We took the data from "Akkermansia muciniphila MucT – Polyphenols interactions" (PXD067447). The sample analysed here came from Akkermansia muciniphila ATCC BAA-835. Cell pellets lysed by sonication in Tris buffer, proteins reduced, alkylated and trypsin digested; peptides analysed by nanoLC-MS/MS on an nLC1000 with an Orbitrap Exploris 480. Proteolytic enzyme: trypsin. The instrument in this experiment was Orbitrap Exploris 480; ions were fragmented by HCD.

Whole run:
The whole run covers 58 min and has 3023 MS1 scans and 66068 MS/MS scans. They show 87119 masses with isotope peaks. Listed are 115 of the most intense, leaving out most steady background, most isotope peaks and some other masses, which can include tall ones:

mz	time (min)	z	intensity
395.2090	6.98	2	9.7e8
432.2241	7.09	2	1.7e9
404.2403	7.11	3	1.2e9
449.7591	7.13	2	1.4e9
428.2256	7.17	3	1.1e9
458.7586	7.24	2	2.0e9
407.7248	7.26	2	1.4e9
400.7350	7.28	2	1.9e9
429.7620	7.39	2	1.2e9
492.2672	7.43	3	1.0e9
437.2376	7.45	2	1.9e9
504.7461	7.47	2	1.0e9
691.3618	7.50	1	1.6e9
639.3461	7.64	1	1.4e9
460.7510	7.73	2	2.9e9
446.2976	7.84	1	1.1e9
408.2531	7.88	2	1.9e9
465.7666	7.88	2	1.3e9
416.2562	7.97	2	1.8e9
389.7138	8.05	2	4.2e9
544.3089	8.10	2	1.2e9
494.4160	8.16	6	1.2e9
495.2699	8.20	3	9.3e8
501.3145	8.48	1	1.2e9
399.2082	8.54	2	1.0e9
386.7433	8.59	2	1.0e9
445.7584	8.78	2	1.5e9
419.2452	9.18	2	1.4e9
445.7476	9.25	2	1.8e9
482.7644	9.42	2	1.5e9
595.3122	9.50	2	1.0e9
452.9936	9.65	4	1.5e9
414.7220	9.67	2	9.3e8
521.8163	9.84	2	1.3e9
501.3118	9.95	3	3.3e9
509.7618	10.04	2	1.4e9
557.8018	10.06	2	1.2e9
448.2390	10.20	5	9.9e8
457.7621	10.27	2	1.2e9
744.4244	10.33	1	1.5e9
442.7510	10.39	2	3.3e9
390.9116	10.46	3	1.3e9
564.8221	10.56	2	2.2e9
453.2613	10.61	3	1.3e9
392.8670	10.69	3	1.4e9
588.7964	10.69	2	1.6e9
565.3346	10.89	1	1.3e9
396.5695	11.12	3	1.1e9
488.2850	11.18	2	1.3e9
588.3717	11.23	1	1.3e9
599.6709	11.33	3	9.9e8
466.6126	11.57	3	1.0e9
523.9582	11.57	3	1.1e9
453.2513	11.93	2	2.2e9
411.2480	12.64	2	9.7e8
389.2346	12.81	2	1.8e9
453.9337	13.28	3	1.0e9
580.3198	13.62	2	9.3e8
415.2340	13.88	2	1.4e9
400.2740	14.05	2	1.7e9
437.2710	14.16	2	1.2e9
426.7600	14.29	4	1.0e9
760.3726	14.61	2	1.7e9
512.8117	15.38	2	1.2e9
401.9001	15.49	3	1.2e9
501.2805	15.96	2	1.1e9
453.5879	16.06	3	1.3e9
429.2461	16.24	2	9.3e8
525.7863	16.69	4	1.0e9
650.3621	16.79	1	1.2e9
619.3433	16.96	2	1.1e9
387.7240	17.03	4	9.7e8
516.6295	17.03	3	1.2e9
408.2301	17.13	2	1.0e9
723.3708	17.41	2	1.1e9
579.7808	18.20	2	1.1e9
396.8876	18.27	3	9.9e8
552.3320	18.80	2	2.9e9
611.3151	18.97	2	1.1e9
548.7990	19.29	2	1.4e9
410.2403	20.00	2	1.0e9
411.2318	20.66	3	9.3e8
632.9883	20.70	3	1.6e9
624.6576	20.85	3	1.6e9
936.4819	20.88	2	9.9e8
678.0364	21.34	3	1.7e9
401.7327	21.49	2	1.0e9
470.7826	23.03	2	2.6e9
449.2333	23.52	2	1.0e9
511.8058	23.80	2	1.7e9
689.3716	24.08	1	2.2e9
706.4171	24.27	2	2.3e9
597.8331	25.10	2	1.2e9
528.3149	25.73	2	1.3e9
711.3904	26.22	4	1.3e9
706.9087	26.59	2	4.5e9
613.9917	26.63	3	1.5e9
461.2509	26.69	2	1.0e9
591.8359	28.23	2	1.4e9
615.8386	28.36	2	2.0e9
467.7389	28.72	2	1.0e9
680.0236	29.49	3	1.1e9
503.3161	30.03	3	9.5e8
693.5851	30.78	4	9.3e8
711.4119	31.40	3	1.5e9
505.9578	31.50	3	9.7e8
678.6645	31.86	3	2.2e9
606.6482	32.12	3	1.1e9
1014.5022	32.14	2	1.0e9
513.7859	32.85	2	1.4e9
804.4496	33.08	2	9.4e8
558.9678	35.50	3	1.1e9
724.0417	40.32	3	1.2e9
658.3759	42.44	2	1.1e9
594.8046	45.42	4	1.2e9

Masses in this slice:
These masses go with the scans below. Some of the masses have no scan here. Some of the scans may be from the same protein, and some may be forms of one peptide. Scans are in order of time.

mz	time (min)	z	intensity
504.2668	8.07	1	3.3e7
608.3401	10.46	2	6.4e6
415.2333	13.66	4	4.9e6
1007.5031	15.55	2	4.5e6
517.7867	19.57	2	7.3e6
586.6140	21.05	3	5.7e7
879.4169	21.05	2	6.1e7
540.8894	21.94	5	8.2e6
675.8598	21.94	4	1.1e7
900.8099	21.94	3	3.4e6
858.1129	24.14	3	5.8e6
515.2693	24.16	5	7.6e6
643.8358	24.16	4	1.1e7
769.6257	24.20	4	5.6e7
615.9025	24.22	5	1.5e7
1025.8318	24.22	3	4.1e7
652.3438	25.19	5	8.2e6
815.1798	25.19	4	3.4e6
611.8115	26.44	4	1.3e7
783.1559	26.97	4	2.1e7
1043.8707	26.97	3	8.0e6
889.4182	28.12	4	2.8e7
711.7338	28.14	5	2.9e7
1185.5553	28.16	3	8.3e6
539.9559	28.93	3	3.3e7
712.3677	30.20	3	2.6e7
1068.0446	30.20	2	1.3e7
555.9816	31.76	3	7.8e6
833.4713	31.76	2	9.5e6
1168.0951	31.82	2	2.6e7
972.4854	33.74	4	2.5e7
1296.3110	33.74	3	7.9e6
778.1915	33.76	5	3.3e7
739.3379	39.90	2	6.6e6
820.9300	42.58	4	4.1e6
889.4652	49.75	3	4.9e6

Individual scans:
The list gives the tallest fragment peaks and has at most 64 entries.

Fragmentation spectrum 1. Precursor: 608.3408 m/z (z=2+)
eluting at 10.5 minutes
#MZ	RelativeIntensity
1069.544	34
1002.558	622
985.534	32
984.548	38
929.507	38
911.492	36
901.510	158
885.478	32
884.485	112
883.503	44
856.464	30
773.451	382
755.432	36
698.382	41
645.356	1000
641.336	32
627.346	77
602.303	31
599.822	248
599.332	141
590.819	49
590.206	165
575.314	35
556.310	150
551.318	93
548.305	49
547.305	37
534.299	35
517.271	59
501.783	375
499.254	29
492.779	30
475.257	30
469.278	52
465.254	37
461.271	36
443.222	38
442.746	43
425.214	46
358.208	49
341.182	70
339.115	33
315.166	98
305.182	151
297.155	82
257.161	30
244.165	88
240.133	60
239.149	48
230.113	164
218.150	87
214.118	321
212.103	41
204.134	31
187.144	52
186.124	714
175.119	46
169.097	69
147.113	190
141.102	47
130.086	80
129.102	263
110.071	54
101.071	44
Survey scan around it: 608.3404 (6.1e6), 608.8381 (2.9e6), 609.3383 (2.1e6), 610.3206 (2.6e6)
Fragment assignments: imm Q (101.071), y1-18 (129.102), y1-17 (130.086), y1 (147.113), a2 (186.124), internal TQ-18 (212.103), b2 (214.118), y2 (218.150), internal TQ (230.113), internal QK (257.161), b3-18 (297.155), y3 (305.182), b3 (315.166), internal PSGV (341.182), internal TQK (358.208), b4-18 (425.214), y9-17^2+ (442.746), b4 (443.222), y5 (461.271), y10-18^2+ (492.779), internal PSGVSA (499.254), y10^2+ (501.783), y6 (548.305), y11^2+ (551.318), parent-18^2+ (599.332), parent-17^2+ (599.822), y7-18 (627.346), y7 (645.356), y8 (773.451), y9-18 (883.503), y9-17 (884.485), y9 (901.510), b9 (911.492), y10-18 (984.548), y10-17 (985.534), y10 (1002.558)
Assignment: NVTQKPSGVSAK (high, 99%)
Protein: Glycoside hydrolase family 31 (Amuc_1008, B2UQU9)

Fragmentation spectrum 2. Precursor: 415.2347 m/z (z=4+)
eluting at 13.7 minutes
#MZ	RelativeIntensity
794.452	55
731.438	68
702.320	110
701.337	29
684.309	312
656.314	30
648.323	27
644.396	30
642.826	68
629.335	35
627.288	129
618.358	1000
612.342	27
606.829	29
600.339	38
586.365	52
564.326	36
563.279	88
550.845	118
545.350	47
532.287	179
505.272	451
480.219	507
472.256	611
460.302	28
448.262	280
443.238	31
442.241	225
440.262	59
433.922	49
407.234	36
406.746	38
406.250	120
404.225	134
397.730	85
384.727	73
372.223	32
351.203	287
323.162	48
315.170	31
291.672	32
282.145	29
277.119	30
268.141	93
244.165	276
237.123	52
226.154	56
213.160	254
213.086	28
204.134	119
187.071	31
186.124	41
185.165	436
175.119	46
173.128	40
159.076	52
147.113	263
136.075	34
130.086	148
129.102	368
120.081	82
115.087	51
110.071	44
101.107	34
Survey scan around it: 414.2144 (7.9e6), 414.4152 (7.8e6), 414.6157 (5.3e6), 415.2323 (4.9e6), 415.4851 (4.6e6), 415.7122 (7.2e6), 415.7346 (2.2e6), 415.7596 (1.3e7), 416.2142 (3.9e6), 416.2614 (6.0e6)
Fragment assignments: imm K (101.107), imm F (120.081), y1-18 (129.102), y1-17 (130.086), y1 (147.113), y2-18 (226.154), y2 (244.165), b12^3+ (472.256), b4 (532.287)
Assignment: IFRDDRGGIIRDPK (fairly high, 90%)
Protein: Glycoside hydrolase family 31 (Amuc_1008, B2UQU9)
Probably co-isolated: VIITTAGR, 2+, precursor 415.76. Ions: y1 (175.119), b2 (213.160), y4 (404.225), y5 (505.272), y6 (618.358), y7 (731.438)

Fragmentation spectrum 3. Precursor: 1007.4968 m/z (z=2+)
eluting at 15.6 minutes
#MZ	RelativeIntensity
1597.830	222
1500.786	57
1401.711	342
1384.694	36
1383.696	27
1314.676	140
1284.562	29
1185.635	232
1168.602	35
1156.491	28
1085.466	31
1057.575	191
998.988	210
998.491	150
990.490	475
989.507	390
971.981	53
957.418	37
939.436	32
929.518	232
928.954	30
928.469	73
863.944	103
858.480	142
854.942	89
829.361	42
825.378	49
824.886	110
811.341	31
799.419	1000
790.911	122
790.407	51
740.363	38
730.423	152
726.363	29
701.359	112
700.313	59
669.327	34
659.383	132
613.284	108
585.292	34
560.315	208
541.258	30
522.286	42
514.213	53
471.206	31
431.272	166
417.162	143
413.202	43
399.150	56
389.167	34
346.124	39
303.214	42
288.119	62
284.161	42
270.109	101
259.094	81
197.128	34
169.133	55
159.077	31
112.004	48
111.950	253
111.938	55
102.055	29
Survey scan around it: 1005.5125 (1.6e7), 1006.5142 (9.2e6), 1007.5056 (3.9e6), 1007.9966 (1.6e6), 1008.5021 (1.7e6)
Fragment assignments: imm E (102.055), b2 (159.077), internal PV-28 (169.133), internal PV (197.128), internal EE (259.094), b3-18 (270.109), internal PVS (284.161), b3 (288.119), y2 (303.214), internal SEE (346.124), a4 (389.167), b4-18 (399.150), internal EPVS (413.202), b4 (417.162), y4 (431.272), b5 (514.213), internal PVSEQ (541.258), y5 (560.315), a6 (585.292), b6 (613.284), y6 (659.383), b7 (700.313), y13^2+ (701.359), y7 (730.423), y15-18^2+ (790.407), y15-17^2+ (790.911), y15^2+ (799.419), b8-18 (811.341), b8 (829.361), y16-18^2+ (854.942), y8 (858.480), y16^2+ (863.944), y17^2+ (928.469), y9 (929.518), b9 (957.418), y18^2+ (971.981), parent-18^2+ (998.491), parent-17^2+ (998.988), y10 (1057.575), b10 (1085.466), y11-17 (1168.602), y11 (1185.635), b12 (1284.562), y12 (1314.676), y13-18 (1383.696), y13-17 (1384.694), y13 (1401.711), y14 (1500.786), y15 (1597.830)
Assignment: ASEEPVSEQQAQAVEGARK (high, 99%)
Protein: Glycoside hydrolase family 31 (Amuc_1008, B2UQU9)

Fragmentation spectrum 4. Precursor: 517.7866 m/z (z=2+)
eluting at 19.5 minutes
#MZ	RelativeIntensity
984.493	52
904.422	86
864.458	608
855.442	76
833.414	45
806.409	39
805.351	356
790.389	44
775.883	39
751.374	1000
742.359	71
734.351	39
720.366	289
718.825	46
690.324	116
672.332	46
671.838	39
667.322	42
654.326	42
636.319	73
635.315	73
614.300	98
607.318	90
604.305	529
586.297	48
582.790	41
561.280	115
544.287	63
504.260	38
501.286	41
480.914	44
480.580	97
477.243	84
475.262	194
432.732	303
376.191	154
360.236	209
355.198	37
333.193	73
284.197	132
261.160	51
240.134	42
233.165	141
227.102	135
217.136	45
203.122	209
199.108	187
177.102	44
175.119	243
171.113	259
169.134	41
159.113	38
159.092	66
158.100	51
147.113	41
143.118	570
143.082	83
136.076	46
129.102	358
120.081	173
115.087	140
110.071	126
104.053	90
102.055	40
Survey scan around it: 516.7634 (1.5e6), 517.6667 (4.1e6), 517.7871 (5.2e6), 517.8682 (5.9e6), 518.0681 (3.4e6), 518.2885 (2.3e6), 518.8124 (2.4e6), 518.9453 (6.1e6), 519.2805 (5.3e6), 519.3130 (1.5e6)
Fragment assignments: imm E (102.055), imm F (120.081), a2 (143.118), b2 (171.113), y1 (175.119), internal LF-28 (233.165), internal LF (261.160), b3 (284.197), y3 (360.236), y6^2+ (376.191), y7^2+ (432.732), y4 (475.262), y5-18 (586.297), y5 (604.305), y6-17 (734.351), y6 (751.374), y7 (864.458)
Assignment: GILFEDGKR (high, 99%)
Protein: Glycoside hydrolase family 31 (Amuc_1008, B2UQU9)

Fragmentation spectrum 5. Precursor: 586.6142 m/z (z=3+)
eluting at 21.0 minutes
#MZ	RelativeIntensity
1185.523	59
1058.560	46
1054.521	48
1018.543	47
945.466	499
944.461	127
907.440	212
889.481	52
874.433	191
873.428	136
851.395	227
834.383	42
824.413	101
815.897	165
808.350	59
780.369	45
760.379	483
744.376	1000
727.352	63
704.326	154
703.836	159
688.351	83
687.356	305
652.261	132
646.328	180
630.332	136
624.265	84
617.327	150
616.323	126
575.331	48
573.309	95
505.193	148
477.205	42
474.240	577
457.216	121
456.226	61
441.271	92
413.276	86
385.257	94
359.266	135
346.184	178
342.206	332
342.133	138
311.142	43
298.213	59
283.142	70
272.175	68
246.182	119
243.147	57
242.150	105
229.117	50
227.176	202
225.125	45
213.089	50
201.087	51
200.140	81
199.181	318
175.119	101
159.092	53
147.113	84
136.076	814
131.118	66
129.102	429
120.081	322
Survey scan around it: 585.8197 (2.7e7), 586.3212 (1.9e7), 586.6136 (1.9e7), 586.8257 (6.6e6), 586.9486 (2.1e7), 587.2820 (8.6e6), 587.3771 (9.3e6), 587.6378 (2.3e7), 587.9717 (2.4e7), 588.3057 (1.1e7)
Fragment assignments: imm F (120.081), imm Y (136.076), y1 (175.119), b2 (200.140), internal PD (213.089), internal YF-28 (283.142), internal YF (311.142), internal PDE (342.133), y3 (346.184), y4-17 (457.216), y4 (474.240), internal PDEY (505.193), y5 (573.309), y6 (630.332), internal PDEYF (652.261), y7 (687.356), b6 (704.326), y8-17 (727.352), y8 (744.376), b7 (851.395), y9 (907.440), b11 (1185.523)
Assignment: AKPDEYFYGGGVQNGR (high, 99%)
Protein: Glycoside hydrolase family 31 (Amuc_1008, B2UQU9)

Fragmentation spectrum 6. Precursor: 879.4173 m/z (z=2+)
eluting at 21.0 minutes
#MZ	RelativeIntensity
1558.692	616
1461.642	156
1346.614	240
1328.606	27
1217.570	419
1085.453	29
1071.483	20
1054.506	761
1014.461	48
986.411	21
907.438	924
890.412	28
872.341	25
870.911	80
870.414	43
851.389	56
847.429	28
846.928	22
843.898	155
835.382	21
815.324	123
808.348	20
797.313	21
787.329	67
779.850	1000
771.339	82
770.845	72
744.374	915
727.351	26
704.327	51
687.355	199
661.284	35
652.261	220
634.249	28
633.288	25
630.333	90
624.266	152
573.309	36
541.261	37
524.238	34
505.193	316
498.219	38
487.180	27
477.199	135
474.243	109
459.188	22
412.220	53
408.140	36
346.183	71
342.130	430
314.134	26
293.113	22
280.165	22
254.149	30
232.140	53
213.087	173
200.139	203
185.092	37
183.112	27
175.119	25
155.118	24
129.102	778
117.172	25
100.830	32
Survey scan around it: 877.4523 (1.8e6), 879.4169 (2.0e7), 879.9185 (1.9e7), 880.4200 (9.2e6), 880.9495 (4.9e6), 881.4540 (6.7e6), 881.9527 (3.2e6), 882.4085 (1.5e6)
Same neutral mass as scan 5, at another charge and at about the same time. The peaks in common include that scan's y1, y3, y4, y5, y6, y7, y8 and y9.
Fragment assignments: y1 (175.119), b2-17 (183.112), internal PD-28 (185.092), b2 (200.139), internal PD (213.087), y2 (232.140), b3-17 (280.165), internal EY (293.113), internal PDE (342.130), y3 (346.183), internal DEY (408.140), b4 (412.220), y4 (474.243), internal PDEY (505.193), b5-17 (524.238), b5 (541.261), y5 (573.309), y6 (630.333), internal PDEYF (652.261), y7 (687.355), b6 (704.327), y8-17 (727.351), y8 (744.374), y14-18^2+ (770.845), y14-17^2+ (771.339), y14^2+ (779.850), internal PDEYFY (815.324), y15-17^2+ (835.382), y15^2+ (843.898), b7 (851.389), parent-18^2+ (870.414), parent-17^2+ (870.911), y9-17 (890.412), y9 (907.438), b8 (1014.461), y10 (1054.506), b9 (1071.483), y11 (1217.570), y12-18 (1328.606), y12 (1346.614), y13 (1461.642), y14 (1558.692)
Assignment: AKPDEYFYGGGVQNGR (high, 99%)
Protein: Glycoside hydrolase family 31 (Amuc_1008, B2UQU9)

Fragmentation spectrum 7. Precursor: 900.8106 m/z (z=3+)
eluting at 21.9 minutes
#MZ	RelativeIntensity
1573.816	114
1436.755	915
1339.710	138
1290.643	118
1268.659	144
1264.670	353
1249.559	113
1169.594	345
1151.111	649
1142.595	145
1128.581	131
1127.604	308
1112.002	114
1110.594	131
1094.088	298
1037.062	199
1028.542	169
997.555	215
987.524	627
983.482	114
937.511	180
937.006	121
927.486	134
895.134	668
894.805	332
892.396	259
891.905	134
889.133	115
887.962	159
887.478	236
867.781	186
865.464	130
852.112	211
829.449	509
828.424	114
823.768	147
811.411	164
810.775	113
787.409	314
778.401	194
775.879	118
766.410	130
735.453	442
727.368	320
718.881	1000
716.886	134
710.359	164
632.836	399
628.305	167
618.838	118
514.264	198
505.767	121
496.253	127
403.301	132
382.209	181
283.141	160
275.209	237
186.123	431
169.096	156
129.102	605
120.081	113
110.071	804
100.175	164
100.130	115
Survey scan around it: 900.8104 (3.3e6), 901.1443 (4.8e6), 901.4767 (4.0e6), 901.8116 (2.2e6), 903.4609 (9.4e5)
Fragment assignments: imm H (110.071), imm F (120.081), y1-18 (129.102), internal PA (169.096), internal GK (186.123), y2 (275.209), b4-18 (382.209), y3 (403.301), b5-18 (496.253), b10-18^2+ (505.767), b5 (514.264), b6 (628.305), b12^2+ (632.836), b7-17 (710.359), b14^2+ (716.886), y13^2+ (718.881), b7 (727.368), y6 (735.453), b15^2+ (766.410), y14-18^2+ (778.401), y14^2+ (787.409), b8 (828.424), y23^3+ (829.449), y24^3+ (867.781), y16^2+ (887.478), parent-18^3+ (894.805), parent-17^3+ (895.134), b9 (927.486), y17^2+ (937.006), y17^2+ isotope (937.511), b19^2+ (983.482), y18^2+ (987.524), y8 (997.555), b10 (1028.542), y19^2+ (1037.062), y20^2+ (1094.088), b11-17 (1110.594), b11 (1127.604), y21-17^2+ (1142.595), y21^2+ (1151.111), y10 (1169.594), b12 (1264.670), y11 (1268.659), y12 (1339.710), y13 (1436.755), y14 (1573.816)
Assignment: VDGKNNVTVTVHPAVGDFDGFQKKK (high, 99%)
Protein: Glycoside hydrolase family 31 (Amuc_1008, B2UQU9)

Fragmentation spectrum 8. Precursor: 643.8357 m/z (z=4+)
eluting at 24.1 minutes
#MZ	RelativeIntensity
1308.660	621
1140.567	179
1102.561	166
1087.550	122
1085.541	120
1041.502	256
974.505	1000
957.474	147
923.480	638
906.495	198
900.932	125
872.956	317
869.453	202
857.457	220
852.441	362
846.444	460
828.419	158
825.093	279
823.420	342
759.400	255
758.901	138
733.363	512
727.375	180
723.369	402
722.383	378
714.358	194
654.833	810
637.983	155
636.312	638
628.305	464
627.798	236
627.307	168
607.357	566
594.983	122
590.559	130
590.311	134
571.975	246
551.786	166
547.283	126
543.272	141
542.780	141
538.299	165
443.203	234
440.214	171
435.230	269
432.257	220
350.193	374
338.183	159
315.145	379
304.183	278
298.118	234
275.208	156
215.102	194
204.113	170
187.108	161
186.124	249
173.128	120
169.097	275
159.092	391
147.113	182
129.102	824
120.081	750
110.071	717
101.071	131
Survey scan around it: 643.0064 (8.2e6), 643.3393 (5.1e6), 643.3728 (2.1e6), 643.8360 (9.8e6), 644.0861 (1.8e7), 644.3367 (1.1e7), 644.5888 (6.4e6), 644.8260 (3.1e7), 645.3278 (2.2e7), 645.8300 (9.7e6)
Against scan 7, the neutral mass is about 128.10 Da lighter. Recurring here: that scan's b6, b7, b8 and y2. Shifted by that mass: scan 7's y6 to 607.357 (y5 here), y8 to 869.453 (y7 here), y10 to 1041.502 (y9 here), y11 to 1140.567 (y10 here), y13 to 1308.660 (y12 here).
Fragment assignments: imm Q (101.071), imm H (110.071), imm F (120.081), y1-18 (129.102), y1 (147.113), internal PA (169.097), internal GK (186.124), a2 (187.108), b2 (215.102), y2 (275.208), y5^2+ (304.183), internal TVH (338.183), y7^2+ (435.230), internal PAVGD (440.214), y22^4+ (590.311), y22^4+ isotope (590.559), y5 (607.357), b6 (628.305), y12^2+ (654.833), y13-18^2+ (714.358), y6 (722.383), y13^2+ (723.369), b7 (727.375), y15^2+ (823.420), y23^3+ (825.093), b8 (828.419), b17^2+ (852.441), y7 (869.453), y16^2+ (872.956), y17^2+ (923.480), y9 (1041.502), b21^2+ (1085.541), y10 (1140.567), y12 (1308.660)
Assignment: VDGKNNVTVTVHPAVGDFDGFQKK (high, 99%)
Protein: Glycoside hydrolase family 31 (Amuc_1008, B2UQU9)
Probably co-isolated: WQQIWDERK, 2+, precursor 644.83. Ions: b2 (315.145), y3 (432.257), b3 (443.203), y4 (547.283), y5 (733.363), y6 (846.444), y7 (974.505), y8 (1102.561)

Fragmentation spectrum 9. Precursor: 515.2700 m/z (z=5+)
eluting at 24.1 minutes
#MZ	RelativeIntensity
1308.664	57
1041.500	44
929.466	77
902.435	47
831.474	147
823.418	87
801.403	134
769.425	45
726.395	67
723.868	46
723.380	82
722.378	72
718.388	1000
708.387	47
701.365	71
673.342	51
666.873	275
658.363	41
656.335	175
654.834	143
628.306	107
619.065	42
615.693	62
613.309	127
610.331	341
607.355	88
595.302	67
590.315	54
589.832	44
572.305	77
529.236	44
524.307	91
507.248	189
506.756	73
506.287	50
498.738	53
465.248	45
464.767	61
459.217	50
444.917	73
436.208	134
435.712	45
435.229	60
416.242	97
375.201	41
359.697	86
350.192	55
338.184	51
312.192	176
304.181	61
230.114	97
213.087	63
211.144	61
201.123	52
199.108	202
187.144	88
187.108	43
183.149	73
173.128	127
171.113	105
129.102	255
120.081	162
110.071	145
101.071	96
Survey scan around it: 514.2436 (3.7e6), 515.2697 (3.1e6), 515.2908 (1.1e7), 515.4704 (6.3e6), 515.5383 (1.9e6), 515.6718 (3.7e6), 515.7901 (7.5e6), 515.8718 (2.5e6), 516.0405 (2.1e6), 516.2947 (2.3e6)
Same neutral mass as scan 8, at another charge and at about the same time. The peaks in common include scan 8's y5, y5^2+, y6, y7^2+, y9, y12, y12^2+ and y15^2+.
Fragment assignments: imm Q (101.071), imm H (110.071), imm F (120.081), y1-18 (129.102), a2 (187.108), y5^2+ (304.181), y7^2+ (435.229), y5 (607.355), b6 (628.306), y12^2+ (654.834), y6 (722.378), y15^2+ (823.418), y9 (1041.500), y12 (1308.664)
Assignment: VDGKNNVTVTVHPAVGDFDGFQKK (fairly high, 90%)
Protein: Glycoside hydrolase family 31 (Amuc_1008, B2UQU9)
Probably co-isolated: TPIPVNFNK, 2+, precursor 515.29. Ions: b2 (199.108), b3 (312.192), y6 (718.388), b7 (769.425), y7 (831.474)

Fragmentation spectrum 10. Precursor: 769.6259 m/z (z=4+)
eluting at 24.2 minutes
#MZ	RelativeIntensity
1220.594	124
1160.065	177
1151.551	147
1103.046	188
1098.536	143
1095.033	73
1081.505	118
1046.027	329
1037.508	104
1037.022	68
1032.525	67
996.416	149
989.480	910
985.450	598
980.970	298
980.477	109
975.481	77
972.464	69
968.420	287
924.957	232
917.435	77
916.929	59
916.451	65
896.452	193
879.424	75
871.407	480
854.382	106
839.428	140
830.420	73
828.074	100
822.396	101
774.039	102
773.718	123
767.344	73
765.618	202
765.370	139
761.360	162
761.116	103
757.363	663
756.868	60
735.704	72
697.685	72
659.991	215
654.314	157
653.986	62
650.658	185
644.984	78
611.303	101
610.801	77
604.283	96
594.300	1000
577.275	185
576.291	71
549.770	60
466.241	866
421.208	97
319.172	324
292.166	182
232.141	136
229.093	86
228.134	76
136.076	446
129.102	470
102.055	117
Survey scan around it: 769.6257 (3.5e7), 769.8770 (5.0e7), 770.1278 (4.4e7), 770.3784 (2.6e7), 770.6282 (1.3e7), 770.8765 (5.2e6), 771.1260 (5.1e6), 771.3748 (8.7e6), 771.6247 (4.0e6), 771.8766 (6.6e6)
Fragment assignments: imm E (102.055), imm Y (136.076), internal LN (228.134), internal NN (229.093), y2 (232.141), b2 (292.166), y3 (319.172), b3 (421.208), y4 (466.241), y9^2+ (549.770), y5-18 (576.291), y5-17 (577.275), y5 (594.300), b11^2+ (610.801), b11^2+ isotope (611.303), b18^3+ (659.991), b19^3+ (697.685), b20^3+ (735.704), y6 (757.363), parent-17^4+ (765.370), parent-17^4+ isotope (765.618), b21^3+ (773.718), b22^3+ (828.074), b15-18^2+ (830.420), b15^2+ (839.428), y7-17 (854.382), y7 (871.407), b7 (879.424), b16^2+ (896.452), b17-17^2+ (916.451), b17^2+ (924.957), y8-17 (968.420), b18-18^2+ (980.477), b18-17^2+ (980.970), y8 (985.450), b18^2+ (989.480), b19-18^2+ (1037.022), b19-17^2+ (1037.508), b19^2+ (1046.027), y9-17 (1081.505), y9 (1098.536), b20^2+ (1103.046), b21-17^2+ (1151.551), b21^2+ (1160.065), b11 (1220.594)
Assignment: YKESQKDNGGIKESLNGELNNYQFSGR (fairly high, 95%)
Protein: Glycoside hydrolase family 31 (Amuc_1008, B2UQU9)

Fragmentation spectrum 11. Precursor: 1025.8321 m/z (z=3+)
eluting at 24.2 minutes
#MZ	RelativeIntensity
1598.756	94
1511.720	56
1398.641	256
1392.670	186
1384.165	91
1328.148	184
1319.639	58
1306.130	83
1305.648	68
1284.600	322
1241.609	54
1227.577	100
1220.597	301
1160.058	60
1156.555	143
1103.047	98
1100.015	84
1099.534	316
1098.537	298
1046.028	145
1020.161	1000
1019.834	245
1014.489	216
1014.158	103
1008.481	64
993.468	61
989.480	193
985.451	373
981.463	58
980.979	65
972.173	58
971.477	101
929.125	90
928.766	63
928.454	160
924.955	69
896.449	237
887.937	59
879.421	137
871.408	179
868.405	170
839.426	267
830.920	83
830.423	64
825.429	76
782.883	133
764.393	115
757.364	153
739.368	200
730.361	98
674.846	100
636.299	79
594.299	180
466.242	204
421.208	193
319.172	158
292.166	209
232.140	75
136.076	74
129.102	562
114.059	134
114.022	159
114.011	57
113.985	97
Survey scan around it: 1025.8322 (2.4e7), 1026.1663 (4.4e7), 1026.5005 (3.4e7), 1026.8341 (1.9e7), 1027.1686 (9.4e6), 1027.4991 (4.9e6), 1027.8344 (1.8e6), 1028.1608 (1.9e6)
Same neutral mass as scan 10, at another charge and at about the same time. The peaks in common include that scan's y2, y3, y4, y5, y6, y7, y8 and y9.
Fragment assignments: imm Y (136.076), y2 (232.140), b2 (292.166), y3 (319.172), b3 (421.208), y4 (466.242), y5 (594.299), b5 (636.299), b12^2+ (674.846), b13-18^2+ (730.361), b13^2+ (739.368), y6 (757.364), b6 (764.393), b14^2+ (782.883), b15-18^2+ (830.423), b15-17^2+ (830.920), b15^2+ (839.426), y7 (871.408), b7 (879.421), b16-17^2+ (887.937), b16^2+ (896.449), b17^2+ (924.955), y16^2+ (928.454), y26^3+ (971.477), y8 (985.451), b18^2+ (989.480), b8 (993.468), parent-18^3+ (1019.834), parent-17^3+ (1020.161), b19^2+ (1046.028), y9 (1098.537), y9 isotope (1099.534), b20^2+ (1103.047), y21^2+ (1156.555), b21^2+ (1160.058), b11 (1220.597), y10 (1227.577), b22^2+ (1241.609), y11 (1284.600), y24-17^2+ (1319.639), y24^2+ (1328.148), y25-17^2+ (1384.165), y25^2+ (1392.670), y12 (1398.641), y13 (1511.720), y14 (1598.756)
Assignment: YKESQKDNGGIKESLNGELNNYQFSGR (high, 99%)
Protein: Glycoside hydrolase family 31 (Amuc_1008, B2UQU9)

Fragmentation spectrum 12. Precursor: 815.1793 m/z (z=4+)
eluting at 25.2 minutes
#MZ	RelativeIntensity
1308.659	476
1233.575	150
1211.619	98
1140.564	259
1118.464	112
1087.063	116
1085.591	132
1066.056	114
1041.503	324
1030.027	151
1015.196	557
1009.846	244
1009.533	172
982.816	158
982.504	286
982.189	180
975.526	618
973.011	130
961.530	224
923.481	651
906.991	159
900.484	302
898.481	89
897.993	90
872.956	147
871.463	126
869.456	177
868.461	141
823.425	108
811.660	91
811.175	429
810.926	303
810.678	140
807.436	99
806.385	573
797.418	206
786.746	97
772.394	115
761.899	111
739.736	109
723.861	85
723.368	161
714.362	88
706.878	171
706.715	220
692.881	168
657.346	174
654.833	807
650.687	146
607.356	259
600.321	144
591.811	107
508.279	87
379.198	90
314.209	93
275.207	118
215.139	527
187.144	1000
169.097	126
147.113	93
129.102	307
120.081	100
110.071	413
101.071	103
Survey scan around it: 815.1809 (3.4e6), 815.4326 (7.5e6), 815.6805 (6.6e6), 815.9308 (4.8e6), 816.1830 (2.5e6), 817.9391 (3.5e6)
Relative to scan 8, this peptide measures about 685.37 Da heavier. Recurring here: that scan's y9, y10, y12, y12^2+, y13^2+, y15^2+, y16^2+ and y17^2+. Moved by the same mass: scan 8's b2 to 900.484 (b8 here).
Fragment assignments: imm Q (101.071), imm H (110.071), imm F (120.081), y1-18 (129.102), y1 (147.113), internal PA (169.097), a2 (187.144), b2 (215.139), y2 (275.207), b3 (314.209), b11-17^2+ (591.811), b11^2+ (600.321), y5 (607.356), b18^3+ (650.687), y12^2+ (654.833), b12^2+ (657.346), b20^3+ (706.715), b13^2+ (706.878), y13-18^2+ (714.362), y13^2+ (723.368), b21^3+ (739.736), y22^3+ (786.746), parent-18^4+ (810.678), parent-17^4+ (810.926), parent-17^4+ isotope (811.175), y15^2+ (823.425), y7 (869.456), y16^2+ (872.956), b17-18^2+ (897.993), b17-17^2+ (898.481), b8 (900.484), b17^2+ (906.991), y17^2+ (923.481), y18^2+ (973.011), b18^2+ (975.526), y28^3+ (1015.196), y19^2+ (1030.027), y9 (1041.503), b10 (1085.591), y20^2+ (1087.063), y10 (1140.564), y11 (1211.619), y12 (1308.659)
Assignment: TLVESRVDGKNNVTVTVHPAVGDFDGFQKK (high, 99%)
Protein: Glycoside hydrolase family 31 (Amuc_1008, B2UQU9)

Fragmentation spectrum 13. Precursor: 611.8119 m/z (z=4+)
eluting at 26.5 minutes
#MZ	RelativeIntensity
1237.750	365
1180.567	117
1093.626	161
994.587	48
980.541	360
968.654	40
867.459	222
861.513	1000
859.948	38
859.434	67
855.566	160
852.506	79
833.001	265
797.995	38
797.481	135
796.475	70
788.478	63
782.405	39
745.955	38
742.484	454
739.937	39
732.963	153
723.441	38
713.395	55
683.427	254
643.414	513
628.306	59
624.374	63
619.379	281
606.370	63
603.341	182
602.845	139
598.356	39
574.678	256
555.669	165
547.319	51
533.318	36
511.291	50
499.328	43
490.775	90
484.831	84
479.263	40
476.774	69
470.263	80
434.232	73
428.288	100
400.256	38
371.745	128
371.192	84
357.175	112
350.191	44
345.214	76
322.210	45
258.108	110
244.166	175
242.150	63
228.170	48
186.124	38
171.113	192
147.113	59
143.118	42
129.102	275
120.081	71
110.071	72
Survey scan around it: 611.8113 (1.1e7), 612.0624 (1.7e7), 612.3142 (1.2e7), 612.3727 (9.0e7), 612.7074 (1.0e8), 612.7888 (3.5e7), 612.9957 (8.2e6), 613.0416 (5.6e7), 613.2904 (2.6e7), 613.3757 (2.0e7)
Compared with scan 9, the neutral mass is about 128.10 Da lighter. Recurring here: that scan's b6. Moved by the same mass: scan 9's y5 to 479.263 (y4 here), y12 to 1180.567 (y11 here).
Fragment assignments: imm H (110.071), imm F (120.081), y1-18 (129.102), y1 (147.113), y4 (479.263), b6 (628.306), y16^2+ (859.434), y11 (1180.567)
Assignment: VDGKNNVTVTVHPAVGDFDGFQK (low, 60%)
Protein: Glycoside hydrolase family 31 (Amuc_1008, B2UQU9), if the peptide is right
Probably co-isolated: IGAEVKPGDILVGKITPK, 3+, precursor 612.37. Ions: b2 (171.113), b3 (242.150), y2 (244.166), y3 (345.214), b4 (371.192), b5 (470.263), b6 (598.356), y6 (643.414), y7 (742.484), y8 (855.566), b9 (867.459), y9 (968.654), b10 (980.541), b11 (1093.626), y12 (1237.750)

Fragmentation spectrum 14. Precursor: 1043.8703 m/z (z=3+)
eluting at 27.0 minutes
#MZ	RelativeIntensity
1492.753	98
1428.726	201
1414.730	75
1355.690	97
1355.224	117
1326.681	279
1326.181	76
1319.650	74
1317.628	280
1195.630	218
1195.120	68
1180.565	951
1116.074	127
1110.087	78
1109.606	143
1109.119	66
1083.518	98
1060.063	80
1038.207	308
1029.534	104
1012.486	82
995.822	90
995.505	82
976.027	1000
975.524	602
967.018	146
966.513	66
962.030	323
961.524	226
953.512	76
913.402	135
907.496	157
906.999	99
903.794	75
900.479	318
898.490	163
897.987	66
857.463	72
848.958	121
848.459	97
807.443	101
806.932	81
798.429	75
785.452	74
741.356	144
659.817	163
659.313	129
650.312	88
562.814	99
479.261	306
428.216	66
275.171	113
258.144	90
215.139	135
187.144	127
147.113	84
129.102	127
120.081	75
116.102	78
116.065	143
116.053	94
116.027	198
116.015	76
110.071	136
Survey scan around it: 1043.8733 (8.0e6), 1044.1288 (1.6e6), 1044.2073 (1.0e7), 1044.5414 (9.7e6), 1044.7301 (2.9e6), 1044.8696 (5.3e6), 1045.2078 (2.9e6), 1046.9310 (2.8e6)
Compared with scan 12, this peptide measures about 128.10 Da lighter. Shared peaks include that scan's b2, b8, b17^2+, b18^2+ and y1. Shifted by that mass: that scan's y5 to 479.261 (y4 here), y7 to 741.356 (y6 here), y9 to 913.402 (y8 here), y10 to 1012.486 (y9 here), y11 to 1083.518 (y10 here).
Fragment assignments: imm H (110.071), imm F (120.081), y1-18 (129.102), y1 (147.113), a2 (187.144), b2 (215.139), y2-17 (258.144), y2 (275.171), y4 (479.261), y12-18^2+ (650.312), y12^2+ (659.313), y12^2+ isotope (659.817), y6 (741.356), b7 (785.452), b15-17^2+ (798.429), b15^2+ (806.932), b16-18^2+ (848.459), b16-17^2+ (848.958), b16^2+ (857.463), b17-18^2+ (897.987), b17-17^2+ (898.490), b8 (900.479), b17^2+ (906.999), b17^2+ isotope (907.496), y8 (913.402), b18-18^2+ (966.513), b18-17^2+ (967.018), b18^2+ (975.524), b18^2+ isotope (976.027), y9 (1012.486), parent-17^3+ (1038.207), y10 (1083.518), b21^2+ (1109.119), y11 (1180.565), b23^2+ (1195.120), y12 (1317.628), b25^2+ (1326.181)
Assignment: TLVESRVDGKNNVTVTVHPAVGDFDGFQK (high, 99%)
Protein: Glycoside hydrolase family 31 (Amuc_1008, B2UQU9)

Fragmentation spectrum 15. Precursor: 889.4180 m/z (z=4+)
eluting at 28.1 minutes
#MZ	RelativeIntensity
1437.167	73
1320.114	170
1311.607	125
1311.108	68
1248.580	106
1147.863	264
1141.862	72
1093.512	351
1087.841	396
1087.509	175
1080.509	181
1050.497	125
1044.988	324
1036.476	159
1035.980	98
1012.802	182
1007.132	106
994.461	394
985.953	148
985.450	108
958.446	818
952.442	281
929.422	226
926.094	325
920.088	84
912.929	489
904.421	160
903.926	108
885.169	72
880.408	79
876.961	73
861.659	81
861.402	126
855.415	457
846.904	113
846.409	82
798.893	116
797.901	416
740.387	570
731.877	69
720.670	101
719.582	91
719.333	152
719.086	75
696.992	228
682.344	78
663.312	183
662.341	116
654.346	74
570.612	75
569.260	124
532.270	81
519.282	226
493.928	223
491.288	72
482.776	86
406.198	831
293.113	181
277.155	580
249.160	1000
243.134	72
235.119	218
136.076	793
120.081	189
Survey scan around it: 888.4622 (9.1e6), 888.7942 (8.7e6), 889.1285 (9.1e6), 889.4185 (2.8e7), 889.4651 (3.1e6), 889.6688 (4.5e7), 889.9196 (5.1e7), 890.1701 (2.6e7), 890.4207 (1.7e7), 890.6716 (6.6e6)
Fragment assignments: imm F (120.081), imm Y (136.076), internal PH (235.119), internal EL (243.134), a2 (249.160), b2 (277.155), internal YE (293.113), b3 (406.198), y8^2+ (482.776), a4 (491.288), y13^3+ (493.928), b4 (519.282), y14^3+ (532.270), internal YELY (569.260), y15^3+ (570.612), y11^2+ (662.341), y17^3+ (663.312), b5 (682.344), y18^3+ (696.992), y19^3+ (720.670), y13-17^2+ (731.877), y13^2+ (740.387), y14^2+ (797.901), y15-18^2+ (846.409), y15-17^2+ (846.904), y15^2+ (855.415), y23^3+ (861.402), y24^3+ (880.408), parent-17^4+ (885.169), y16-18^2+ (903.926), y16-17^2+ (904.421), y16^2+ (912.929), y25^3+ (926.094), y26^3+ (958.446), y17-18^2+ (985.450), y17-17^2+ (985.953), y17^2+ (994.461), y27^3+ (1012.802), y18-18^2+ (1035.980), y18-17^2+ (1036.476), y18^2+ (1044.988), y28^3+ (1050.497), y19^2+ (1080.509), y29^3+ (1093.512), y30^3+ (1147.863), b11 (1248.580), y24-18^2+ (1311.108), y24-17^2+ (1311.607), y24^2+ (1320.114), y26^2+ (1437.167)
Assignment: IYELYPHGSTSFATYDDDGVTEEYRTGRGVR (high, 99%)
Protein: Glycoside hydrolase family 31 (Amuc_1008, B2UQU9)

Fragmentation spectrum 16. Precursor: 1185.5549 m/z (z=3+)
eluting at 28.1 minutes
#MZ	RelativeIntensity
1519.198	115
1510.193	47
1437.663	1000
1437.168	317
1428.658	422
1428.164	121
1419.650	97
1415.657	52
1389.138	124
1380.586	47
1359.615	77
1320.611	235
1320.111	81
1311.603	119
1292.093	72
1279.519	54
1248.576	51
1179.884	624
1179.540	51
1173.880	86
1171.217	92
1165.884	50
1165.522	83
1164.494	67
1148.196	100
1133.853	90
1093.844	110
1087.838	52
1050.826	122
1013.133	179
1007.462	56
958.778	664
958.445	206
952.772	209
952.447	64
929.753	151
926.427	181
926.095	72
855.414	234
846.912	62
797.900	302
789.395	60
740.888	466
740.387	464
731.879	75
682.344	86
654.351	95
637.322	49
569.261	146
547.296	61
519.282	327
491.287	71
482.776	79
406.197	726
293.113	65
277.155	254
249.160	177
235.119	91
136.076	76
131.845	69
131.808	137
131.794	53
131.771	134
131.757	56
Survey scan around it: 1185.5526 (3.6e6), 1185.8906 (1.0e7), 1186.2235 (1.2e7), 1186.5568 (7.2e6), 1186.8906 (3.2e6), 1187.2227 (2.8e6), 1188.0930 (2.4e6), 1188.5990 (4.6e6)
The same neutral mass as scan 15, in a different charge state and at about the same time. The peaks in common include scan 15's b4, b5, y8^2+, y13^2+, y14^2+, y15^2+, y24^2+ and y26^2+.
Fragment assignments: imm Y (136.076), internal PH (235.119), a2 (249.160), b2 (277.155), internal YE (293.113), b3 (406.197), y8^2+ (482.776), a4 (491.287), b4 (519.282), y9^2+ (547.296), internal YELY (569.261), a5 (654.351), b5 (682.344), y13-17^2+ (731.879), y13^2+ (740.387), y13^2+ isotope (740.888), y14-17^2+ (789.395), y14^2+ (797.900), y15^2+ (855.414), parent-18^3+ (1179.540), parent-17^3+ (1179.884), y24^2+ (1320.111), y24^2+ isotope (1320.611), y26-18^2+ (1428.164), y26^2+ (1437.168), y26^2+ isotope (1437.663)
Assignment: IYELYPHGSTSFATYDDDGVTEEYRTGRGVR (fairly high, 90%)
Protein: Glycoside hydrolase family 31 (Amuc_1008, B2UQU9)

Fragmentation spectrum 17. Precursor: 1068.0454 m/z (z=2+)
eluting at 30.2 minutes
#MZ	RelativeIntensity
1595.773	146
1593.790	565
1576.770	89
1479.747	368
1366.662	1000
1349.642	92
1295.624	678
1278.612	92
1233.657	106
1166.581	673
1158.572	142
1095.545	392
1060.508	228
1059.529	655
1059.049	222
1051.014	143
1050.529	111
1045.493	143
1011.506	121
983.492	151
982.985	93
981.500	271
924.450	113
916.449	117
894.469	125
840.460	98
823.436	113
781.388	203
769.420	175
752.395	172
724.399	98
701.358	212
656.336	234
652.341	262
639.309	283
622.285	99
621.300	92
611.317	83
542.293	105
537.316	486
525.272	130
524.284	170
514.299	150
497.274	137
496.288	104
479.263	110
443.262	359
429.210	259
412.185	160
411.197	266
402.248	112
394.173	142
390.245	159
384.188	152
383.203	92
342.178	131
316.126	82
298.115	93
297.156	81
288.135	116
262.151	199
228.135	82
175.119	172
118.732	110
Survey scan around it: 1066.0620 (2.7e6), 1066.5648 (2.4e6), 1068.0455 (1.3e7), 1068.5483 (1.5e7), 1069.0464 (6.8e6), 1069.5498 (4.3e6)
Fragment assignments: y1 (175.119), b3 (228.135), y2 (262.151), internal GGNS (316.126), b4 (342.178), y3 (390.245), b5-18 (411.197), b5-17 (412.185), b5 (429.210), a6 (514.299), b6-18 (524.284), b6-17 (525.272), y4 (537.316), b6 (542.293), b7-17 (639.309), y5 (652.341), b7 (656.336), b8-17 (752.395), b8 (769.420), y6 (781.388), b9-17 (823.436), b9 (840.460), y7 (894.469), y8 (981.500), y18^2+ (982.985), y18^2+ isotope (983.492), y19^2+ (1011.506), parent-17^2+ (1059.529), y9 (1095.545), y10 (1166.581), y11 (1295.624), y12-17 (1349.642), y12 (1366.662), y13 (1479.747), y14-17 (1576.770), y14 (1593.790)
Assignment: IGGNSINLAEANSLEDFKSR (high, 99%)
Protein: Glycoside hydrolase family 31 (Amuc_1008, B2UQU9)

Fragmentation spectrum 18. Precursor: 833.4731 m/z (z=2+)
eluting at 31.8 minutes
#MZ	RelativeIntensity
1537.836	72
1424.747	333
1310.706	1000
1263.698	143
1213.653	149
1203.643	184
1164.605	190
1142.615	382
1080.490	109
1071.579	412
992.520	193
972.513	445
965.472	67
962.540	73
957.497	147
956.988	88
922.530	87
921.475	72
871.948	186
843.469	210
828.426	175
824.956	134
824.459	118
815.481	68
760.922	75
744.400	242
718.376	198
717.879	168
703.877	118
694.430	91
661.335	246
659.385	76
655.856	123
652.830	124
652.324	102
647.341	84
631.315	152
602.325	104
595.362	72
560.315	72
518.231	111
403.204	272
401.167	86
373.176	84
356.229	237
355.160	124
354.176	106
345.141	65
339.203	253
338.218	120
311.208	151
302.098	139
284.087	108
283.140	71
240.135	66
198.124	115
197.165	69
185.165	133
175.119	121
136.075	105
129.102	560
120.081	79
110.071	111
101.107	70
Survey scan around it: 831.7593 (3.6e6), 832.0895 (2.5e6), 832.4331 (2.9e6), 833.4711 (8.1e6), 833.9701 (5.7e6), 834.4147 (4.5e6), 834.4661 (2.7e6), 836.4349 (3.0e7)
Fragment assignments: a1 (101.107), y1 (175.119), internal PAA (240.135), internal NPA (283.140), b3-18 (338.218), b3-17 (339.203), internal NPAA (354.176), b3 (356.229), y3 (403.204), y4 (518.231), b6 (595.362), y5 (631.315), y12-17^2+ (647.341), y12^2+ (655.856), b7 (694.430), y13-18^2+ (703.877), y6 (744.400), parent-18^2+ (824.459), parent-17^2+ (824.956), y7 (843.469), b9 (922.530), y8 (972.513), y9 (1071.579), y10 (1142.615), y11 (1213.653), y12 (1310.706), y13 (1424.747), y14 (1537.836)
Assignment: KINPAAVEVLLDNNR (high, 99%)
Protein: Glycoside hydrolase family 31 (Amuc_1008, B2UQU9)

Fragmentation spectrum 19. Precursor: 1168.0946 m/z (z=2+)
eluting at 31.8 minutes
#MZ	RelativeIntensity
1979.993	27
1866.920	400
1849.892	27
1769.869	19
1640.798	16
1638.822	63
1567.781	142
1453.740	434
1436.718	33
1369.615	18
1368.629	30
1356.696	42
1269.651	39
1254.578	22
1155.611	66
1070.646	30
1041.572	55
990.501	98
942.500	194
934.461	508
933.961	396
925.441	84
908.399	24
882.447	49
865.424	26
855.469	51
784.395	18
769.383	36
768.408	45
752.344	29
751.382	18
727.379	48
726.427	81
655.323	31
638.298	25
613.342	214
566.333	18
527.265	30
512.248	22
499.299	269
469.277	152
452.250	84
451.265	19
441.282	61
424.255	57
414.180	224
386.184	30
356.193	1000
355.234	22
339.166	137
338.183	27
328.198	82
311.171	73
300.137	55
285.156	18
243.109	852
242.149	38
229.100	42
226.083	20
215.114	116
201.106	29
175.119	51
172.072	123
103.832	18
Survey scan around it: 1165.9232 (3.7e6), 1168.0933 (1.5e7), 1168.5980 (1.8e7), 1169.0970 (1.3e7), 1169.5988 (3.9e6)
Fragment assignments: b2 (172.072), y1 (175.119), internal PM-28 (201.106), a3 (215.114), b3-17 (226.083), internal PM (229.100), internal GAI (242.149), b3 (243.109), internal PMA (300.137), a4 (328.198), b4-18 (338.183), b4-17 (339.166), internal GAII (355.234), b4 (356.193), internal PMAN (414.180), a5 (441.282), b5-18 (451.265), b5-17 (452.250), b5 (469.277), y4 (499.299), internal PSNNV (512.248), b6 (566.333), y5 (613.342), y6 (726.427), y13^2+ (727.379), b8-17 (751.382), b8 (768.408), y14^2+ (784.395), y7 (855.469), b9-17 (865.424), b9 (882.447), y17-17^2+ (925.441), y17^2+ (933.961), y17^2+ isotope (934.461), y8 (942.500), y18^2+ (990.501), y9 (1041.572), y10 (1155.611), y11 (1269.651), y12 (1356.696), y13-17 (1436.718), y13 (1453.740), y14 (1567.781), y15 (1638.822), y16 (1769.869), y17-17 (1849.892), y17 (1866.920), y18 (1979.993)
Assignment: NGAIIPMANPSNNVSEINPNLR (high, 99%)
Protein: Glycoside hydrolase family 31 (Amuc_1008, B2UQU9)

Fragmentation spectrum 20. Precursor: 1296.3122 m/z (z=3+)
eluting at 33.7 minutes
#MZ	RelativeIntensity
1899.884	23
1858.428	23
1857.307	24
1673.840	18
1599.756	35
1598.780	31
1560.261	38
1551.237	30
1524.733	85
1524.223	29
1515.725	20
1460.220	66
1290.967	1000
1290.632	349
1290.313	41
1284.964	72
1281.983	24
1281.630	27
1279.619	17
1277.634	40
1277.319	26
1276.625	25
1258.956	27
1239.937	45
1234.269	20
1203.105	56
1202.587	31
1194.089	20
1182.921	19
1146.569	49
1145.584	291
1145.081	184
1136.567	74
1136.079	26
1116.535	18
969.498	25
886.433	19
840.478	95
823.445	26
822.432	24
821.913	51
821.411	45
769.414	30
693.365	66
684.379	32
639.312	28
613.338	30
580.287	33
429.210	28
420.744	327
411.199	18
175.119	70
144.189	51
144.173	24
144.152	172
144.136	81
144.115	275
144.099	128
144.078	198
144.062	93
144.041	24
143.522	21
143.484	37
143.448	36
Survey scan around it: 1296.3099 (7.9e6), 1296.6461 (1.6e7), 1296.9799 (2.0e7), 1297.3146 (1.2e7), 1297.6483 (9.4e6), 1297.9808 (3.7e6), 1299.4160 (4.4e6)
Relative to scan 17, this peptide measures about 1751.84 Da heavier. The peaks in common include scan 17's b5, b8 and y1.
Fragment assignments: y1 (175.119), b5-18 (411.199), y7^2+ (420.744), b5 (429.210), y5 (613.338), b7-17 (639.312), y6 (684.379), b8 (769.414), y13^2+ (821.411), y13^2+ isotope (821.913), y7 (840.478), b10 (969.498), y18-18^2+ (1136.079), b12-18 (1136.567), y18^2+ (1145.081), y18^2+ isotope (1145.584), y19-17^2+ (1194.089), y19^2+ (1202.587), parent-18^3+ (1290.313), parent-17^3+ (1290.632), parent-17^3+ isotope (1290.967), b27^2+ (1524.223), b27^2+ isotope (1524.733), y26-17^2+ (1551.237), b16 (1598.780)
Assignment: IGGNSINLAEANSLEDFKSRENVYFYDRAPNLNR (fairly high, 90%)
Protein: Glycoside hydrolase family 31 (Amuc_1008, B2UQU9)

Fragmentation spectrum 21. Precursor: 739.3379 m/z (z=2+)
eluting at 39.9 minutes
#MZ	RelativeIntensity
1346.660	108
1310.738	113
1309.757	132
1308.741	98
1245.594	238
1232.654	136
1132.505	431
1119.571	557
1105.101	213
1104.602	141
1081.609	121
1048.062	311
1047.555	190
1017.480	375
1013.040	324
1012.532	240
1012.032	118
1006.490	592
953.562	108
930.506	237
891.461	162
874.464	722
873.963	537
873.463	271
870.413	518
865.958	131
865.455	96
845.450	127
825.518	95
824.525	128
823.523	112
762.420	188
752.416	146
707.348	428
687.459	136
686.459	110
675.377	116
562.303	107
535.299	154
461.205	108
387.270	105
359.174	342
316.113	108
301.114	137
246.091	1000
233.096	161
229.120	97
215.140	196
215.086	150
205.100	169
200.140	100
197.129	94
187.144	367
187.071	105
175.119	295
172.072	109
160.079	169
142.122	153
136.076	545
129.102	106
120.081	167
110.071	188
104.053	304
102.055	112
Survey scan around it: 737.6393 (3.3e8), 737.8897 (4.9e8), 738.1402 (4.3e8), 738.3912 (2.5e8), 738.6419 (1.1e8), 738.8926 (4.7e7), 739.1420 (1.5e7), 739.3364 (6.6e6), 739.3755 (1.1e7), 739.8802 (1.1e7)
Fragment assignments: imm M (104.053), imm F (120.081), imm Y (136.076), y1 (175.119), a2 (205.100), b2-18 (215.086), b2 (233.096), b4 (461.205), y4 (535.299), y6 (707.348), y7 (870.413), y8 (1017.480), y9 (1132.505), y10 (1245.594)
Assignment: MTLDFYGDNVFR (fairly high, 90%)
Protein: Glycoside hydrolase family 31 (Amuc_1008, B2UQU9)

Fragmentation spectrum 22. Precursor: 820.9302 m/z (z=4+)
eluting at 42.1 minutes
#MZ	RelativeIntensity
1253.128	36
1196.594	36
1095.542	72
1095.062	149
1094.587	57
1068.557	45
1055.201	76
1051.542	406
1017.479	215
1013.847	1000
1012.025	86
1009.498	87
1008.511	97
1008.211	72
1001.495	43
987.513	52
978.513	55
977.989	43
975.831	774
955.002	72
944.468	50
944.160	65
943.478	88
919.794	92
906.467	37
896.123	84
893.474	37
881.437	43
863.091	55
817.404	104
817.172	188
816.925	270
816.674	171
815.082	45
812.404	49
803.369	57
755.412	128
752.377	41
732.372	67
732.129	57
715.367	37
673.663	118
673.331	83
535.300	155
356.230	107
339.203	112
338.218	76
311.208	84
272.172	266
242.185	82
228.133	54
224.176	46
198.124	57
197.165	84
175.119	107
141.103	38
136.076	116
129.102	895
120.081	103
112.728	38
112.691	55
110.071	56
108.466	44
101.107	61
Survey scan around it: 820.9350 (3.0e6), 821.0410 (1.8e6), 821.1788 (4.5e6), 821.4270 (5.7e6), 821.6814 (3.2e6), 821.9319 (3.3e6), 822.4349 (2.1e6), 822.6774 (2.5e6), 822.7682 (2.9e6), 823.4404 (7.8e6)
Relative to scan 21, the neutral mass is about 1803.03 Da heavier. The peaks in common include scan 21's y1, y4 and y8.
Fragment assignments: a1 (101.107), imm F (120.081), imm Y (136.076), y1 (175.119), b2-18 (224.176), internal IN (228.133), b2 (242.185), b3-18 (338.218), b3-17 (339.203), b3 (356.230), y4 (535.300), y16^3+ (673.331), y16^3+ isotope (673.663), y25^4+ (732.129), b20^3+ (755.412), parent-17^4+ (816.674), parent-17^4+ isotope (816.925), parent-17^4+ 2nd isotope (817.172), y13^2+ (817.404), y21^3+ (863.091), y22^3+ (896.123), y23^3+ (919.794), y24^3+ (943.478), y25^3+ (975.831), y16^2+ (1009.498), y26^3+ (1013.847), y8 (1017.479), y27^3+ (1051.542)
Assignment: KINPAAVEVLLDNNRRMTLDFYGDNVFR (fairly high, 90%)
Protein: Glycoside hydrolase family 31 (Amuc_1008, B2UQU9)

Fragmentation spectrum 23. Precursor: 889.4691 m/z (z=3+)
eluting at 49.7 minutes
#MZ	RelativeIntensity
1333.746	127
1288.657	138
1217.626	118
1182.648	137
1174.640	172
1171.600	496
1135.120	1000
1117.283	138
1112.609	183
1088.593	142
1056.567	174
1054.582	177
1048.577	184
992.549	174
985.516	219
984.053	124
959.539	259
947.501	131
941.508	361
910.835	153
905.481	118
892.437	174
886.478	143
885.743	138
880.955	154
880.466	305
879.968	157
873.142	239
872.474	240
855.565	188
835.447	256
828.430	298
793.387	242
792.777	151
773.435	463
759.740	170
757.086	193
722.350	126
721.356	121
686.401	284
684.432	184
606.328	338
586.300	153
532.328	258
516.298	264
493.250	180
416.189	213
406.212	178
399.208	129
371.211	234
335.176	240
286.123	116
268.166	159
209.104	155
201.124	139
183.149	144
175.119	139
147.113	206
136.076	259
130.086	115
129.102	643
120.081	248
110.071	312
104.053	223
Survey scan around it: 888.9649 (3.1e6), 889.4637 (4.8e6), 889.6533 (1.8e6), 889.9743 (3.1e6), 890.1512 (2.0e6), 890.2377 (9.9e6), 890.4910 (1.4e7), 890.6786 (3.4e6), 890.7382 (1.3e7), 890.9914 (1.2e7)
Fragment assignments: imm M (104.053), imm Y (136.076), y1 (175.119), internal GLP (268.166), internal GLPM (399.208), y4 (516.298), b6 (684.432), y6 (686.401), y7 (773.435), b17^2+ (947.501), y9 (959.539), y10 (1088.593), y11 (1217.626), y12 (1288.657)
Assignment: LKSELLPYAYSIAEESVSGLPMIR (fairly high, 90%)
Protein: Glycoside hydrolase family 31 (Amuc_1008, B2UQU9)
Probably co-isolated: SRGDLETLLADLSAGMK, 2+, precursor 888.96. Ions: y1 (147.113), y3 (335.176), y4 (406.212), b4 (416.189), y5 (493.250), y6 (606.328), y7 (721.356), y9 (905.481), b10 (1056.567), b11 (1171.600)

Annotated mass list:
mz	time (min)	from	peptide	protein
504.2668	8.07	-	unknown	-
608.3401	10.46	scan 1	NVTQKPSGVSAK	Glycoside hydrolase family 31 (B2UQU9)
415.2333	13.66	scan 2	IFRDDRGGIIRDPK	Glycoside hydrolase family 31 (B2UQU9)
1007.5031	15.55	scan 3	ASEEPVSEQQAQAVEGARK	Glycoside hydrolase family 31 (B2UQU9)
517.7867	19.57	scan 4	GILFEDGKR	Glycoside hydrolase family 31 (B2UQU9)
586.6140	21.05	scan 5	AKPDEYFYGGGVQNGR	Glycoside hydrolase family 31 (B2UQU9)
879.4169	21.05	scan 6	AKPDEYFYGGGVQNGR	Glycoside hydrolase family 31 (B2UQU9)
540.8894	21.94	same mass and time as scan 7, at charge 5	VDGKNNVTVTVHPAVGDFDGFQKKK	Glycoside hydrolase family 31 (B2UQU9)
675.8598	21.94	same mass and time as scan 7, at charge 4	VDGKNNVTVTVHPAVGDFDGFQKKK	Glycoside hydrolase family 31 (B2UQU9)
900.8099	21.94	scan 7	VDGKNNVTVTVHPAVGDFDGFQKKK	Glycoside hydrolase family 31 (B2UQU9)
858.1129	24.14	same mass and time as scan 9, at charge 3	VDGKNNVTVTVHPAVGDFDGFQKK	Glycoside hydrolase family 31 (B2UQU9)
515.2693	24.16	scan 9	VDGKNNVTVTVHPAVGDFDGFQKK	Glycoside hydrolase family 31 (B2UQU9)
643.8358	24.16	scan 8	VDGKNNVTVTVHPAVGDFDGFQKK	Glycoside hydrolase family 31 (B2UQU9)
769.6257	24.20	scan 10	YKESQKDNGGIKESLNGELNNYQFSGR	Glycoside hydrolase family 31 (B2UQU9)
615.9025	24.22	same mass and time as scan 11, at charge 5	YKESQKDNGGIKESLNGELNNYQFSGR	Glycoside hydrolase family 31 (B2UQU9)
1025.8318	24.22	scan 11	YKESQKDNGGIKESLNGELNNYQFSGR	Glycoside hydrolase family 31 (B2UQU9)
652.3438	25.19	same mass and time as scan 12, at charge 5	TLVESRVDGKNNVTVTVHPAVGDFDGFQKK	Glycoside hydrolase family 31 (B2UQU9)
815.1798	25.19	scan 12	TLVESRVDGKNNVTVTVHPAVGDFDGFQKK	Glycoside hydrolase family 31 (B2UQU9)
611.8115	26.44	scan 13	VDGKNNVTVTVHPAVGDFDGFQK (uncertain)	Glycoside hydrolase family 31 (B2UQU9), if the peptide is right
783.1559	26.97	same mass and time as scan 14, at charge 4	TLVESRVDGKNNVTVTVHPAVGDFDGFQK	Glycoside hydrolase family 31 (B2UQU9)
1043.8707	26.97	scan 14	TLVESRVDGKNNVTVTVHPAVGDFDGFQK	Glycoside hydrolase family 31 (B2UQU9)
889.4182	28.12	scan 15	IYELYPHGSTSFATYDDDGVTEEYRTGRGVR	Glycoside hydrolase family 31 (B2UQU9)
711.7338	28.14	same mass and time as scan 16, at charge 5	IYELYPHGSTSFATYDDDGVTEEYRTGRGVR	Glycoside hydrolase family 31 (B2UQU9)
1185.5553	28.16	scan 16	IYELYPHGSTSFATYDDDGVTEEYRTGRGVR	Glycoside hydrolase family 31 (B2UQU9)
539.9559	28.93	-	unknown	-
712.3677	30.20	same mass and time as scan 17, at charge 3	IGGNSINLAEANSLEDFKSR	Glycoside hydrolase family 31 (B2UQU9)
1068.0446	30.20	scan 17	IGGNSINLAEANSLEDFKSR	Glycoside hydrolase family 31 (B2UQU9)
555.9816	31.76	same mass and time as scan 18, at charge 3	KINPAAVEVLLDNNR	Glycoside hydrolase family 31 (B2UQU9)
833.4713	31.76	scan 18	KINPAAVEVLLDNNR	Glycoside hydrolase family 31 (B2UQU9)
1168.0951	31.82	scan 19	NGAIIPMANPSNNVSEINPNLR	Glycoside hydrolase family 31 (B2UQU9)
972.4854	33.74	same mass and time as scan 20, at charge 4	IGGNSINLAEANSLEDFKSRENVYFYDRAPNLNR	Glycoside hydrolase family 31 (B2UQU9)
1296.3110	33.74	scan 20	IGGNSINLAEANSLEDFKSRENVYFYDRAPNLNR	Glycoside hydrolase family 31 (B2UQU9)
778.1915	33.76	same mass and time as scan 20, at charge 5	IGGNSINLAEANSLEDFKSRENVYFYDRAPNLNR	Glycoside hydrolase family 31 (B2UQU9)
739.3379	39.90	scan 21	MTLDFYGDNVFR	Glycoside hydrolase family 31 (B2UQU9)
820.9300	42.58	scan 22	KINPAAVEVLLDNNRRMTLDFYGDNVFR	Glycoside hydrolase family 31 (B2UQU9)
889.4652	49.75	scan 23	LKSELLPYAYSIAEESVSGLPMIR	Glycoside hydrolase family 31 (B2UQU9)

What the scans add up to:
- Scans 1, 2, 3, 4, 5, 6, 7, 8, 9, 10, 11, 12, 14, 15, 16, 17, 18, 19, 20, 21, 22 and 23: 18 peptides of Glycoside hydrolase family 31 (Amuc_1008, B2UQU9). These scans cover residues 31-90, 167-182, 298-333, 561-584, 670-753 and 760-805 of its 1311 residues. Scan 13 may belong here too.